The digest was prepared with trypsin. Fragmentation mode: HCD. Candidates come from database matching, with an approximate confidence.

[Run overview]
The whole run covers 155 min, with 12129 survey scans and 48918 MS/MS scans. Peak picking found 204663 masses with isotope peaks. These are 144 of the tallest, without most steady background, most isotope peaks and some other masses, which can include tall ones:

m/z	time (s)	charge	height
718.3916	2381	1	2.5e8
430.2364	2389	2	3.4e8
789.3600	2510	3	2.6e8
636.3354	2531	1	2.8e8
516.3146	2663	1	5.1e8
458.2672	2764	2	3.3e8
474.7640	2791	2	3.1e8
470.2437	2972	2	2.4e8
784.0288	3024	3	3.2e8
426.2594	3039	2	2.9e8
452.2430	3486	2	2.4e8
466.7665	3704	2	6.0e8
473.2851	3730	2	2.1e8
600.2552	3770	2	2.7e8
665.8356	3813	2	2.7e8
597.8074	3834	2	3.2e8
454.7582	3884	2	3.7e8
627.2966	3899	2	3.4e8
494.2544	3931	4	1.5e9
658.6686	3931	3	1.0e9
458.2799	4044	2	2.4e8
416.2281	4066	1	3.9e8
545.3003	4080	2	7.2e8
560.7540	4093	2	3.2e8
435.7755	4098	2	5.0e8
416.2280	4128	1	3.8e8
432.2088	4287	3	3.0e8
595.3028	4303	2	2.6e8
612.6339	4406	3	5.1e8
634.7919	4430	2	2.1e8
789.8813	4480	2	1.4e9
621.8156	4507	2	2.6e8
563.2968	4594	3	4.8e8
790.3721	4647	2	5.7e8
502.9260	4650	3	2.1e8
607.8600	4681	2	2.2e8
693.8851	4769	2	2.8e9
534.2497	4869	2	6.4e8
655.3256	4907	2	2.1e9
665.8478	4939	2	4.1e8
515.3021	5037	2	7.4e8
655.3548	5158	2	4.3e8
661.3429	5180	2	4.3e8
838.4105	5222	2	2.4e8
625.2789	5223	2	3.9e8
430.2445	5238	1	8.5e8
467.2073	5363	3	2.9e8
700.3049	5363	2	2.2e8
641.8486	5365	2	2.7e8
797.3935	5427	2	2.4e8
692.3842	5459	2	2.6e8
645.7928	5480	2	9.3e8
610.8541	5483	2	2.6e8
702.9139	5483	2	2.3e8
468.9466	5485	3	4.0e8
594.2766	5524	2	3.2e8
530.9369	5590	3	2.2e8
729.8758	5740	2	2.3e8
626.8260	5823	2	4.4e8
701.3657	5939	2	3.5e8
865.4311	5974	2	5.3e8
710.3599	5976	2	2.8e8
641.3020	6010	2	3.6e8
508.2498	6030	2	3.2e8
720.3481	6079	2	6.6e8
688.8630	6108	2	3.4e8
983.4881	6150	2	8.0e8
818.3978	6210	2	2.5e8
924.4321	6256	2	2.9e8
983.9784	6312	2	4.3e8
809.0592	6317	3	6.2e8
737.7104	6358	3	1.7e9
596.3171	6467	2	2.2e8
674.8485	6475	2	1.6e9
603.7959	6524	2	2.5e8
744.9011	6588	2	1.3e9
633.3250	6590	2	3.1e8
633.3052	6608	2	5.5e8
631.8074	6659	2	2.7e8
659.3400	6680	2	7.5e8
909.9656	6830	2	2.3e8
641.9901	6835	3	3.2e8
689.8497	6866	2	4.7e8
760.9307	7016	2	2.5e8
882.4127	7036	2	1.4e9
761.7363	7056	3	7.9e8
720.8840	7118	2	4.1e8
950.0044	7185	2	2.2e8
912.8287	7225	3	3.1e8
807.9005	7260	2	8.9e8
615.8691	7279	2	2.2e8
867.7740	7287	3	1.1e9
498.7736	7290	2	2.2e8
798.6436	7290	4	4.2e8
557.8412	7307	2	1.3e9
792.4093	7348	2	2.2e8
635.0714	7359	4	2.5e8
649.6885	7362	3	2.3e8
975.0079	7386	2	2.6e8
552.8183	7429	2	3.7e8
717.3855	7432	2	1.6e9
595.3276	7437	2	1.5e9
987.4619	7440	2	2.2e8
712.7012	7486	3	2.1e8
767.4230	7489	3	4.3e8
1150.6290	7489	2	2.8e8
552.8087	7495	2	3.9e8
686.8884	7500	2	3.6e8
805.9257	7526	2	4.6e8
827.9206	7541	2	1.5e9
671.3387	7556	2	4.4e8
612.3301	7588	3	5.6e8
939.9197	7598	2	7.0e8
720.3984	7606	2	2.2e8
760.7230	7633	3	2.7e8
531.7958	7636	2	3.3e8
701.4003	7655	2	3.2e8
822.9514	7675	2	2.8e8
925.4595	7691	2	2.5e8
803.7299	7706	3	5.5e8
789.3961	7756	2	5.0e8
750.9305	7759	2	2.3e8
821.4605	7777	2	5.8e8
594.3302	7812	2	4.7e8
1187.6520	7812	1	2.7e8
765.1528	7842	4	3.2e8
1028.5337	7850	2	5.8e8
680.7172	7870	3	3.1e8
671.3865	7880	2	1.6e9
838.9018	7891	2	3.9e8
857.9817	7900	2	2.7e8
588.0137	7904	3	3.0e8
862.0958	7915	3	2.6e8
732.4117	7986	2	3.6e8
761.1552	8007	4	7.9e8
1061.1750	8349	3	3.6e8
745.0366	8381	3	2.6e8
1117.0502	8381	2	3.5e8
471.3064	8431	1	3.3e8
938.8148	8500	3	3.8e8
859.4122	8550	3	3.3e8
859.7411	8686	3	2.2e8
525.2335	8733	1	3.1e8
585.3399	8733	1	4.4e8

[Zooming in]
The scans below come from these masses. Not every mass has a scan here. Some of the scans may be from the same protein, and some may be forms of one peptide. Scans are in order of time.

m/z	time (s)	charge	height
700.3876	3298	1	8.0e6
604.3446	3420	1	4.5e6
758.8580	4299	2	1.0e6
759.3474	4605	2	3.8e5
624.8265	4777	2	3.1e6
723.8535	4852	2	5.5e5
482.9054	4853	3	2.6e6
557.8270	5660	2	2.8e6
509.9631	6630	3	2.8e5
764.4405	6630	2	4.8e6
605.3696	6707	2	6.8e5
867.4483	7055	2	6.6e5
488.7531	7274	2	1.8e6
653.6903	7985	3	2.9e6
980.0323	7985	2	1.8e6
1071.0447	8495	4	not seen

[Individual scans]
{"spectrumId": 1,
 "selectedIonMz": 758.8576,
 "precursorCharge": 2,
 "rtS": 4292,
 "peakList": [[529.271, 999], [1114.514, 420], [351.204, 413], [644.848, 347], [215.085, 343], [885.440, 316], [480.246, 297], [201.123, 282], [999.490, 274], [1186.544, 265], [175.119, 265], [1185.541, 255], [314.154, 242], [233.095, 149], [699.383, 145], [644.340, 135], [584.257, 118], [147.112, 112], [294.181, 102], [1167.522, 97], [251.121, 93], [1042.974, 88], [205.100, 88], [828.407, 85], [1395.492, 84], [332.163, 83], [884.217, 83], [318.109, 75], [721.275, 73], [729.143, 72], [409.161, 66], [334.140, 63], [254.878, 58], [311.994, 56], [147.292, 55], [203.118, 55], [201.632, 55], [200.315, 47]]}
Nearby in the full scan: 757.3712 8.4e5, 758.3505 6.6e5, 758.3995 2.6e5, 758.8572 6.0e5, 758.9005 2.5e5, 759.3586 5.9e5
Identified fragments:
| m/z | ion |
|---|---|
| 529.27 | y5 |
| 1114.51 | y11 |
| 215.09 | b2-H2O |
| 885.44 | y9 |
| 201.12 | internal TV |
| 999.49 | y10 |
| 1186.54 | y12 isotope |
| 175.12 | y1 |
| 1185.54 | y12 |
| 314.15 | b3-H2O |
| 233.10 | b2 |
| 699.38 | y7 |
| 1167.52 | y12-H2O |
| 205.10 | a2 |
| 828.41 | y8 |
| 332.16 | b3 |
Candidate: MTVADNGEGIPAADR (high, 99%)
From: histidine kinase (ntrY, Q6MIW0)

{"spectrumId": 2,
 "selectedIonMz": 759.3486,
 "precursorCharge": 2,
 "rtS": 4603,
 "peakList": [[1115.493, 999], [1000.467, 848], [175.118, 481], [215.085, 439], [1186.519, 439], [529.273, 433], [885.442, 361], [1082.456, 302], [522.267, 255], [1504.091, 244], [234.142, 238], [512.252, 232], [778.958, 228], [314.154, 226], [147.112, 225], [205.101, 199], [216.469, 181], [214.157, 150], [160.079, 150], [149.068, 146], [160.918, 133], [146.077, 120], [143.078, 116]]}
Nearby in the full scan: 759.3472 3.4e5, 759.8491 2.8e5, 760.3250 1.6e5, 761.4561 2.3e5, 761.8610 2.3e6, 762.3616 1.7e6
Relative to scan 1, the neutral mass is about 0.98 Da heavier. Recurring here: scan 1's y1, y5 and y9. Moved by the same mass: that scan's y10 to 1000.47, y11 to 1115.49.
Identified fragments:
| m/z | ion |
|---|---|
| 1115.49 | y11 |
| 1000.47 | y10 |
| 175.12 | y1 |
| 215.09 | b2-H2O |
| 529.27 | y5 |
| 885.44 | y9 |
| 314.15 | b3-H2O |
| 205.10 | a2 |
Candidate: MTVADN(deam)GEGIPAADR (fairly high, 90%)
From: histidine kinase (ntrY, Q6MIW0)

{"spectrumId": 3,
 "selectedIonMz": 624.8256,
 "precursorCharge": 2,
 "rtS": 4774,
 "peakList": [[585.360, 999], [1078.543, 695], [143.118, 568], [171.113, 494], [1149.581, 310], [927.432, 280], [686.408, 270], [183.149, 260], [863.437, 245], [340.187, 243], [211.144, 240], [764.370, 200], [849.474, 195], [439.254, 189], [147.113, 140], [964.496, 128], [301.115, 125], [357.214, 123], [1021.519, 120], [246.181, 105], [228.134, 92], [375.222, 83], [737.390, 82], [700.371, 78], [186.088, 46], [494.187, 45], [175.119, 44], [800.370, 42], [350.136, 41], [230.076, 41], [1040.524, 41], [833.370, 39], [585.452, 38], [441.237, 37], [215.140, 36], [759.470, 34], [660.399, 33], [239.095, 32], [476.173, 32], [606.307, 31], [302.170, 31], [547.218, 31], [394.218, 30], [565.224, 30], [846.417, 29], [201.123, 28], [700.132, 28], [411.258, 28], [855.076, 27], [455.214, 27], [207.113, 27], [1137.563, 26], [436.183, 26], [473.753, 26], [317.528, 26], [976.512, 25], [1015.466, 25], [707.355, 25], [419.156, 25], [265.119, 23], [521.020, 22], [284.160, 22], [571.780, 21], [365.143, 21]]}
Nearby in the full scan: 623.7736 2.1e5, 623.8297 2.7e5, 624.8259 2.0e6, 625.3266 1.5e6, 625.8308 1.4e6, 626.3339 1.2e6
Identified fragments:
| m/z | ion |
|---|---|
| 585.36 | y5 |
| 1078.54 | y10 |
| 143.12 | a2 |
| 171.11 | b2 |
| 1149.58 | y11 |
| 686.41 | y6 |
| 183.15 | internal PL-CO |
| 340.19 | internal PLE |
| 211.14 | internal PL |
| 849.47 | y7 |
| 439.25 | internal PLEV |
| 147.11 | y1 |
| 964.50 | y8 |
| 301.12 | internal AGGD |
| 357.21 | y3-H2O |
| 1021.52 | y9 |
| 246.18 | y2 |
| 228.13 | b3 |
| 375.22 | y3 |
| 186.09 | internal AGG |
| 230.08 | internal GGD |
| 441.24 | internal TPLE |
| 473.75 | y8-H2O^2 |
| 265.12 | internal YT |
Candidate: VAGGDYTPLEVK (high, 99%)
From: histidine kinase (ntrY, Q6MIW0)

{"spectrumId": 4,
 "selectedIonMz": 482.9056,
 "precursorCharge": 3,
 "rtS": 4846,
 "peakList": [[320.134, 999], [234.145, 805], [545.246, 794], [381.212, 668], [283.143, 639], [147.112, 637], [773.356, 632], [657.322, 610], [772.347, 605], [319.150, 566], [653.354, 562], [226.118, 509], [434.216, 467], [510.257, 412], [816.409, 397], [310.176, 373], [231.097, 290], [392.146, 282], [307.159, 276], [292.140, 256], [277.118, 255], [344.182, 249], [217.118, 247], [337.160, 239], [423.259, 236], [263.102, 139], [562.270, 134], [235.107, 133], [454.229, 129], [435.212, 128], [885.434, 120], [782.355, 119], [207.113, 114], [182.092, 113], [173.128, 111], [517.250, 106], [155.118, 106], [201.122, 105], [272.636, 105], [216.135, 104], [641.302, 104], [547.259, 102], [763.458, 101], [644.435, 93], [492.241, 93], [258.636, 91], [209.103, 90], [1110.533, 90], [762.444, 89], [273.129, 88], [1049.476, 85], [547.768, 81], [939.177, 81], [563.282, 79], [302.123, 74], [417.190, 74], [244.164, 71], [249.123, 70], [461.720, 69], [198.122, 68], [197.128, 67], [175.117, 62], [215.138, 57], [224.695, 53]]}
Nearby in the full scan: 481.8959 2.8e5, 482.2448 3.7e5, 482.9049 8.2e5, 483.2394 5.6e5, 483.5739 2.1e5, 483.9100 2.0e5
Identified fragments:
| m/z | ion |
|---|---|
| 320.13 | b3-NH3 |
| 234.15 | y2 |
| 545.25 | b5-NH3 |
| 381.21 | y3 |
| 147.11 | y1 |
| 773.36 | b7-NH3 |
| 657.32 | y5 |
| 772.35 | y6 |
| 319.15 | b3-H2O |
| 226.12 | internal PQ |
| 434.22 | b4 |
| 510.26 | y4 |
| 392.15 | internal DFE |
| 277.12 | internal FE |
| 217.12 | y2-NH3 |
| 337.16 | b3 |
| 263.10 | internal DF |
| 562.27 | b5 |
| 235.11 | internal FS |
| 454.23 | internal PQID |
| 885.43 | y7 |
| 207.11 | internal FS-CO |
| 182.09 | b2-H2O |
| 272.64 | b5-H2O^2 |
| 216.14 | y2-H2O |
| 547.26 | y9-NH3^2 |
| 492.24 | y4-H2O |
| 209.10 | internal AH |
| 1110.53 | y9 |
| 273.13 | b5-NH3^2 |
| 1049.48 | b9-NH3 |
| 417.19 | b4-NH3 |
| 249.12 | internal FE-CO |
| 198.12 | internal PQ-CO |
Candidate: QAHPQIDFEFSK (high, 99%)
From: histidine kinase (ntrY, Q6MIW0)

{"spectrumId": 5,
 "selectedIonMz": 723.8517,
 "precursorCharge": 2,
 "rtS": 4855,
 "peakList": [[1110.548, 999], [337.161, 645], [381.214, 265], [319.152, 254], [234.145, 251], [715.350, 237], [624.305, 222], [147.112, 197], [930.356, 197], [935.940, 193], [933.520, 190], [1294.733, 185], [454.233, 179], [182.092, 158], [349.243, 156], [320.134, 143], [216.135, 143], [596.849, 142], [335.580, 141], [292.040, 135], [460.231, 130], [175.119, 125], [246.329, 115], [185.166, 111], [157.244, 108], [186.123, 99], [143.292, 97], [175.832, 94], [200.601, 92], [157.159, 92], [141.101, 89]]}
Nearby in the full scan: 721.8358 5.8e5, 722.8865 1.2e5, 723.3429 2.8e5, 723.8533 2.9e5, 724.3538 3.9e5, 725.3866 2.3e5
Same neutral mass as scan 4, in a different charge state and at about the same time. The peaks in common include scan 4's b3, y1, y2, y3 and y9.
Identified fragments:
| m/z | ion |
|---|---|
| 1110.55 | y9 |
| 337.16 | b3 |
| 381.21 | y3 |
| 319.15 | b3-H2O |
| 234.15 | y2 |
| 624.31 | y10^2 |
| 147.11 | y1 |
| 182.09 | b2-H2O |
| 320.13 | b3-NH3 |
| 216.14 | y2-H2O |
Candidate: QAHPQIDFEFSK (fairly high, 90%)
From: histidine kinase (ntrY, Q6MIW0)

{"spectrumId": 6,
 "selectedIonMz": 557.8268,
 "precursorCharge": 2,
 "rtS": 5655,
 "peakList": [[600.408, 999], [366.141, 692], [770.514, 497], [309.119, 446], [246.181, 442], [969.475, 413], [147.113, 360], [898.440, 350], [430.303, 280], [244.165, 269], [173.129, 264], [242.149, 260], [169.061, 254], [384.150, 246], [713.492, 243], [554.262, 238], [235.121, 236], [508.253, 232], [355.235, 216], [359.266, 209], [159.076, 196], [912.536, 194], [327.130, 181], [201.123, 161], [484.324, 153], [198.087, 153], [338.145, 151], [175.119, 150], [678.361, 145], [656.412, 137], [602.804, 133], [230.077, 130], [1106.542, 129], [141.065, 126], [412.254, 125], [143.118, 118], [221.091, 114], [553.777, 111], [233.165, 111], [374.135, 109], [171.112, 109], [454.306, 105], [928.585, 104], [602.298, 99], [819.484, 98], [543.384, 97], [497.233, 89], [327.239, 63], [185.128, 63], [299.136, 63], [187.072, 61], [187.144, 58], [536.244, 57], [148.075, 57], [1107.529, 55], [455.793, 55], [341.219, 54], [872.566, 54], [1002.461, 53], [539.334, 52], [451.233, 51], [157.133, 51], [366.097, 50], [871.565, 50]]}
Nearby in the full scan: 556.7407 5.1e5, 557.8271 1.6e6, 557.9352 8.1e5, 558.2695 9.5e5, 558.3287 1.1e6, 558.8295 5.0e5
Identified fragments:
| m/z | ion |
|---|---|
| 600.41 | y6 |
| 770.51 | y8 |
| 246.18 | y2 |
| 147.11 | y1 |
| 430.30 | y4 |
| 242.15 | internal GLA |
| 169.06 | b2-H2O |
| 384.15 | b5-H2O |
| 713.49 | y7 |
| 554.26 | b7-H2O |
| 355.24 | internal LGLA |
| 359.27 | y3 |
| 159.08 | a2 |
| 327.13 | b4-H2O |
| 928.59 | y10 |
| 543.38 | y5 |
| 497.23 | b6-H2O |
| 187.07 | b2 |
| 455.79 | y10-H2O^2 |
| 341.22 | internal GLGL |
| 872.57 | y9 isotope |
| 871.57 | y9 |
Candidate: EGGTGLGLAIVK (high, 99%)
From: histidine kinase (ntrY, Q6MIW0)
Likely co-fragmented peptide: YGTFPHAGYGLGFER (3+, m/z 557.94): y1 175.12, b2 221.09, y3 451.23, y4 508.25, y6 678.36, y8 898.44, y9 969.48, y10 1106.54

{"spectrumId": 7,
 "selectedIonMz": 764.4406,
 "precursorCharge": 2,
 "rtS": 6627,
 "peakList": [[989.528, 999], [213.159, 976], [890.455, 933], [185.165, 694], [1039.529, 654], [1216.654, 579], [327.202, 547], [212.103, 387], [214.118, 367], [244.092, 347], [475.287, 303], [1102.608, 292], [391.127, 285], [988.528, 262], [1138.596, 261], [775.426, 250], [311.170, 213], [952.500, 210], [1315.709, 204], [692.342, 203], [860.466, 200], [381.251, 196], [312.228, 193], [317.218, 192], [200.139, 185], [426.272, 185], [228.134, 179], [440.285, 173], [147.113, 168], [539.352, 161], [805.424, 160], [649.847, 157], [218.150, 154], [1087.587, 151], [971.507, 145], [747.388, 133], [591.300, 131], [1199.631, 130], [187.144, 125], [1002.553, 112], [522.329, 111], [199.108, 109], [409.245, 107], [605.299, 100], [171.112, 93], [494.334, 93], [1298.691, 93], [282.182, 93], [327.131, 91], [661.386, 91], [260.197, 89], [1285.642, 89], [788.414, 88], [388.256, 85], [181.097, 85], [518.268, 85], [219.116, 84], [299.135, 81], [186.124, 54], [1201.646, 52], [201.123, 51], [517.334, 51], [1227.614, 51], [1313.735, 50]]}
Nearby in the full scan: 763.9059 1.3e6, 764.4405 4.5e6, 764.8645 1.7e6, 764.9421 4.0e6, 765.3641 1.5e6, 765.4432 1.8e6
Identified fragments:
| m/z | ion |
|---|---|
| 989.53 | y10 |
| 213.16 | b2 |
| 890.46 | y9 |
| 185.17 | a2 |
| 1216.65 | y12 |
| 327.20 | internal LVN |
| 214.12 | internal VN |
| 475.29 | y5 |
| 1102.61 | y11 |
| 775.43 | y8 |
| 1315.71 | y13 |
| 312.23 | b3 |
| 317.22 | y3 |
| 200.14 | y2-H2O |
| 426.27 | b4 |
| 228.13 | internal NL |
| 440.29 | internal LVNL |
| 147.11 | y1 |
| 539.35 | b5 |
| 649.85 | y13-NH3^2 |
| 218.15 | y2 |
| 971.51 | y10-H2O |
| 1199.63 | y12-NH3 |
| 522.33 | b5-NH3 |
| 409.25 | b4-NH3 |
| 171.11 | internal AV |
| 1298.69 | y13-NH3 |
| 661.39 | y7 |
| 388.26 | y4 |
| 186.12 | internal VN-CO |
| 201.12 | y2-NH3 |
Candidate: VLVNLVDNSVSAVAK (fairly high, 85%); alternatively VIVNLVDNSVSAVAK (very low, 10%)
The sequence fits with Ile and with Leu.
From: histidine kinase (ntrY, Q6MIW0)
Likely co-fragmented peptide: DQM(ox)VSFLTSDEIK (2+, m/z 764.86): b2 244.09, y2 260.20, b3 391.13, y5 591.30, y6 692.34, y7 805.42, y8 952.50, y9 1039.53, y10 1138.60

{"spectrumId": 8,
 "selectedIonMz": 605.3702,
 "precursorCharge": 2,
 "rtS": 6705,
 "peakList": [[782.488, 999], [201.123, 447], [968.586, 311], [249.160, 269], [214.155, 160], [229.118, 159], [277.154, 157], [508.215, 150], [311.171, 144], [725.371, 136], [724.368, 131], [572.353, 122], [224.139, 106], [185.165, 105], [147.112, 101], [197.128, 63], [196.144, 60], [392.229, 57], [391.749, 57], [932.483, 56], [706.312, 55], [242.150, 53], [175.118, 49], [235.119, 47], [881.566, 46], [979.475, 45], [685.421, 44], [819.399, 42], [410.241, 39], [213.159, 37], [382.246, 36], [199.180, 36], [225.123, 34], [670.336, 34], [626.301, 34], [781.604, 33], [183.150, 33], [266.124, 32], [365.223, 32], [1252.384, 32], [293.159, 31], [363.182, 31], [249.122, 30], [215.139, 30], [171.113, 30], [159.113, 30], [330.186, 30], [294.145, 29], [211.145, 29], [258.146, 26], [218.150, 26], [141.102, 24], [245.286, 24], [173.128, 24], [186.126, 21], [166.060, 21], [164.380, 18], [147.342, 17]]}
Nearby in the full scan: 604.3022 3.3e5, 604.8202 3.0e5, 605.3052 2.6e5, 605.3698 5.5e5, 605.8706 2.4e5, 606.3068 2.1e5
Identified fragments:
| m/z | ion |
|---|---|
| 782.49 | y7 |
| 201.12 | internal LS |
| 968.59 | y9 |
| 214.16 | a2 |
| 311.17 | b3-H2O |
| 572.35 | y5 |
| 224.14 | b2-H2O |
| 185.17 | internal IV-CO |
| 197.13 | internal VP |
| 391.75 | y7^2 |
| 242.15 | b2 |
| 175.12 | y1 |
| 881.57 | y8 |
| 410.24 | b4-H2O |
| 213.16 | internal IV |
| 225.12 | b2-NH3 |
| 183.15 | internal PI-CO |
| 171.11 | internal LG |
| 211.15 | internal PI |
| 173.13 | internal LS-CO |
Candidate: QLSVPIVQLGR (high, 99%)
From: histidine kinase (ntrY, Q6MIW0)

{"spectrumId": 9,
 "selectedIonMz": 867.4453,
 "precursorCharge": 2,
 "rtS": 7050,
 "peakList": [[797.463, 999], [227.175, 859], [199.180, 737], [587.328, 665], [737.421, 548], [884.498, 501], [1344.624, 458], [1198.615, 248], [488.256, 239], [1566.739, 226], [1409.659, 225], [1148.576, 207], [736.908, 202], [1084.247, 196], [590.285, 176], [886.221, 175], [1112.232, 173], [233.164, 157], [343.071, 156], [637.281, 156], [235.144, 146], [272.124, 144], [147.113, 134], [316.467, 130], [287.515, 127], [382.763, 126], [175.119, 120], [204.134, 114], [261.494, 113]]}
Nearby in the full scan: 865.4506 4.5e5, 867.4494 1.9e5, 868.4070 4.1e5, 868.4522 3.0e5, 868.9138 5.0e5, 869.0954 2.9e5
Identified fragments:
| m/z | ion |
|---|---|
| 797.46 | y7 |
| 227.18 | b2 |
| 199.18 | a2 |
| 587.33 | y5 |
| 884.50 | y8 |
| 488.26 | y4 |
| 175.12 | y1 |
Candidate: ILVFDDM(ox)SPIVNAQR (fairly high, 85%)
From: histidine kinase (ntrY, Q6MIW0)

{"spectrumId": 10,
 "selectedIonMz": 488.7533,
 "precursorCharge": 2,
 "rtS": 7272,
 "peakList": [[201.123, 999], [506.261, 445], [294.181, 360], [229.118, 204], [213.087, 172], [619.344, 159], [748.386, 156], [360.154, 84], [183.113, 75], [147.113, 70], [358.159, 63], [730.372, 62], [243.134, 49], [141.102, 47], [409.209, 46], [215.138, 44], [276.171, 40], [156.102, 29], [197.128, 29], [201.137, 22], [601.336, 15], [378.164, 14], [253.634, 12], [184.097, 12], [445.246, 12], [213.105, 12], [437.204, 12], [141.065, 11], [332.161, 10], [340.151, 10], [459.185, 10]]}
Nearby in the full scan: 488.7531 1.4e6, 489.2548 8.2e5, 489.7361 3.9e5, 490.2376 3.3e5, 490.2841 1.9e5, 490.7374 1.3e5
Identified fragments:
| m/z | ion |
|---|---|
| 201.12 | a2 |
| 506.26 | y4 |
| 294.18 | y2 |
| 229.12 | b2 |
| 213.09 | internal PD |
| 619.34 | y5 |
| 748.39 | y6 |
| 360.15 | internal PDF |
| 147.11 | y1 |
| 358.16 | b3 |
| 730.37 | y6-H2O |
| 243.13 | internal LE |
| 409.21 | y3 |
| 215.14 | internal LE-CO |
| 276.17 | y2-H2O |
| 601.34 | y5-H2O |
| 253.63 | y4^2 |
| 340.15 | b3-H2O |
Candidate: DLELPDFK (high, 99%)
From: histidine kinase (ntrY, Q6MIW0)

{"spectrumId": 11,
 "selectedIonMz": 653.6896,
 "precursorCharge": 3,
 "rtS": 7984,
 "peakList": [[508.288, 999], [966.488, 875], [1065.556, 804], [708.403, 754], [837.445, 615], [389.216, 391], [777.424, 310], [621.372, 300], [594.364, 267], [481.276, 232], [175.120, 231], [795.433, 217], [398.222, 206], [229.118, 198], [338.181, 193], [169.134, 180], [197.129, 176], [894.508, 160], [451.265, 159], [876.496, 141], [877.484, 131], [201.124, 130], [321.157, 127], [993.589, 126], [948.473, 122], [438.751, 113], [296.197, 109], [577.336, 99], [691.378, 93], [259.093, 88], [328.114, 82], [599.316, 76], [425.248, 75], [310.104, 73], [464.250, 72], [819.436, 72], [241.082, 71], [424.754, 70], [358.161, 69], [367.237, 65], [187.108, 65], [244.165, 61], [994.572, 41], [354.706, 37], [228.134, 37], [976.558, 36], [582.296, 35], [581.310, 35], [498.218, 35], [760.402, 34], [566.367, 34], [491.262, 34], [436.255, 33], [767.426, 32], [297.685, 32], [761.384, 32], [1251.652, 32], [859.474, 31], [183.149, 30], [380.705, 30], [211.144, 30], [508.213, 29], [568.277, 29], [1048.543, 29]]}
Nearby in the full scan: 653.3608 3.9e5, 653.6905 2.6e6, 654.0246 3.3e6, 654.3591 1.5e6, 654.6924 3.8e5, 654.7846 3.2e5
Identified fragments:
| m/z | ion |
|---|---|
| 508.29 | y4 |
| 966.49 | y8 |
| 1065.56 | y9 |
| 708.40 | b7 |
| 837.45 | y7 |
| 777.42 | b8-H2O |
| 621.37 | y5 |
| 594.36 | b6 |
| 481.28 | b5 |
| 175.12 | y1 |
| 795.43 | b8 |
| 229.12 | internal VE |
| 338.18 | y2 |
| 169.13 | a2 |
| 197.13 | b2 |
| 894.51 | b9 |
| 451.27 | y3 |
| 876.50 | b9-H2O |
| 877.48 | b9-NH3 |
| 201.12 | internal SL |
| 321.16 | y2-NH3 |
| 993.59 | b10 |
| 948.47 | y8-H2O |
| 296.20 | b3 |
| 577.34 | b6-NH3 |
| 691.38 | b7-NH3 |
| 259.09 | internal EE |
| 464.25 | b5-NH3 |
| 819.44 | y7-H2O |
| 241.08 | internal EE-H2O |
| 358.16 | internal VEE |
| 367.24 | b4 |
| 187.11 | internal SV |
| 354.71 | y6^2 |
| 228.13 | internal NL |
| 976.56 | b10-NH3 |
| 566.37 | a6 |
| 491.26 | y4-NH3 |
| 1251.65 | b12 |
| 1048.54 | y9-NH3 |
Candidate: PVVANLNSVVEESLGLYR (high, 99%)
From: histidine kinase (ntrY, Q6MIW0)

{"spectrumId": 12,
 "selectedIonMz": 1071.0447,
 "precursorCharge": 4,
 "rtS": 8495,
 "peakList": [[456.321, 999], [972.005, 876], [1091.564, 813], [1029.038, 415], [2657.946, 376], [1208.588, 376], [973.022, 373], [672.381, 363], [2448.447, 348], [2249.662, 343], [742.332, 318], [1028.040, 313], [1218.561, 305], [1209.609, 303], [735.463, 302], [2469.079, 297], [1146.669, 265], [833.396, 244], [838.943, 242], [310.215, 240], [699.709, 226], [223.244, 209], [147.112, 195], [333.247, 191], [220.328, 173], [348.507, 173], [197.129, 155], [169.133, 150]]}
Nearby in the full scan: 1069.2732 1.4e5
Identified fragments: -
Candidate: none found

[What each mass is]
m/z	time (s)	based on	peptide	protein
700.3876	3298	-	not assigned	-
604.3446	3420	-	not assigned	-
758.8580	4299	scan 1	MTVADNGEGIPAADR	ntrY
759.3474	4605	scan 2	MTVADN(deam)GEGIPAADR	ntrY
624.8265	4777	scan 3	VAGGDYTPLEVK	ntrY
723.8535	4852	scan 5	QAHPQIDFEFSK	ntrY
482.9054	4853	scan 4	QAHPQIDFEFSK	ntrY
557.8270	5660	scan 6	EGGTGLGLAIVK	ntrY
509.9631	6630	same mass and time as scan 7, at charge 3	VLVNLVDNSVSAVAK	ntrY
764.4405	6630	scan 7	VLVNLVDNSVSAVAK	ntrY
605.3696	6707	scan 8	QLSVPIVQLGR	ntrY
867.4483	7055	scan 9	ILVFDDM(ox)SPIVNAQR	ntrY
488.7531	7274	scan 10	DLELPDFK	ntrY
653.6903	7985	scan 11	PVVANLNSVVEESLGLYR	ntrY
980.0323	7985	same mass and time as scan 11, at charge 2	PVVANLNSVVEESLGLYR	ntrY
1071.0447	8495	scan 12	not assigned	-

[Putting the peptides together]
- Scans 1, 2, 3, 4, 5, 6, 7, 8, 9, 10 and 11: 9 peptides of histidine kinase (ntrY, Q6MIW0). These scans cover residues 329-339, 344-355, 492-506, 580-617, 626-640, 661-675 and 687-698 of its 737 residues.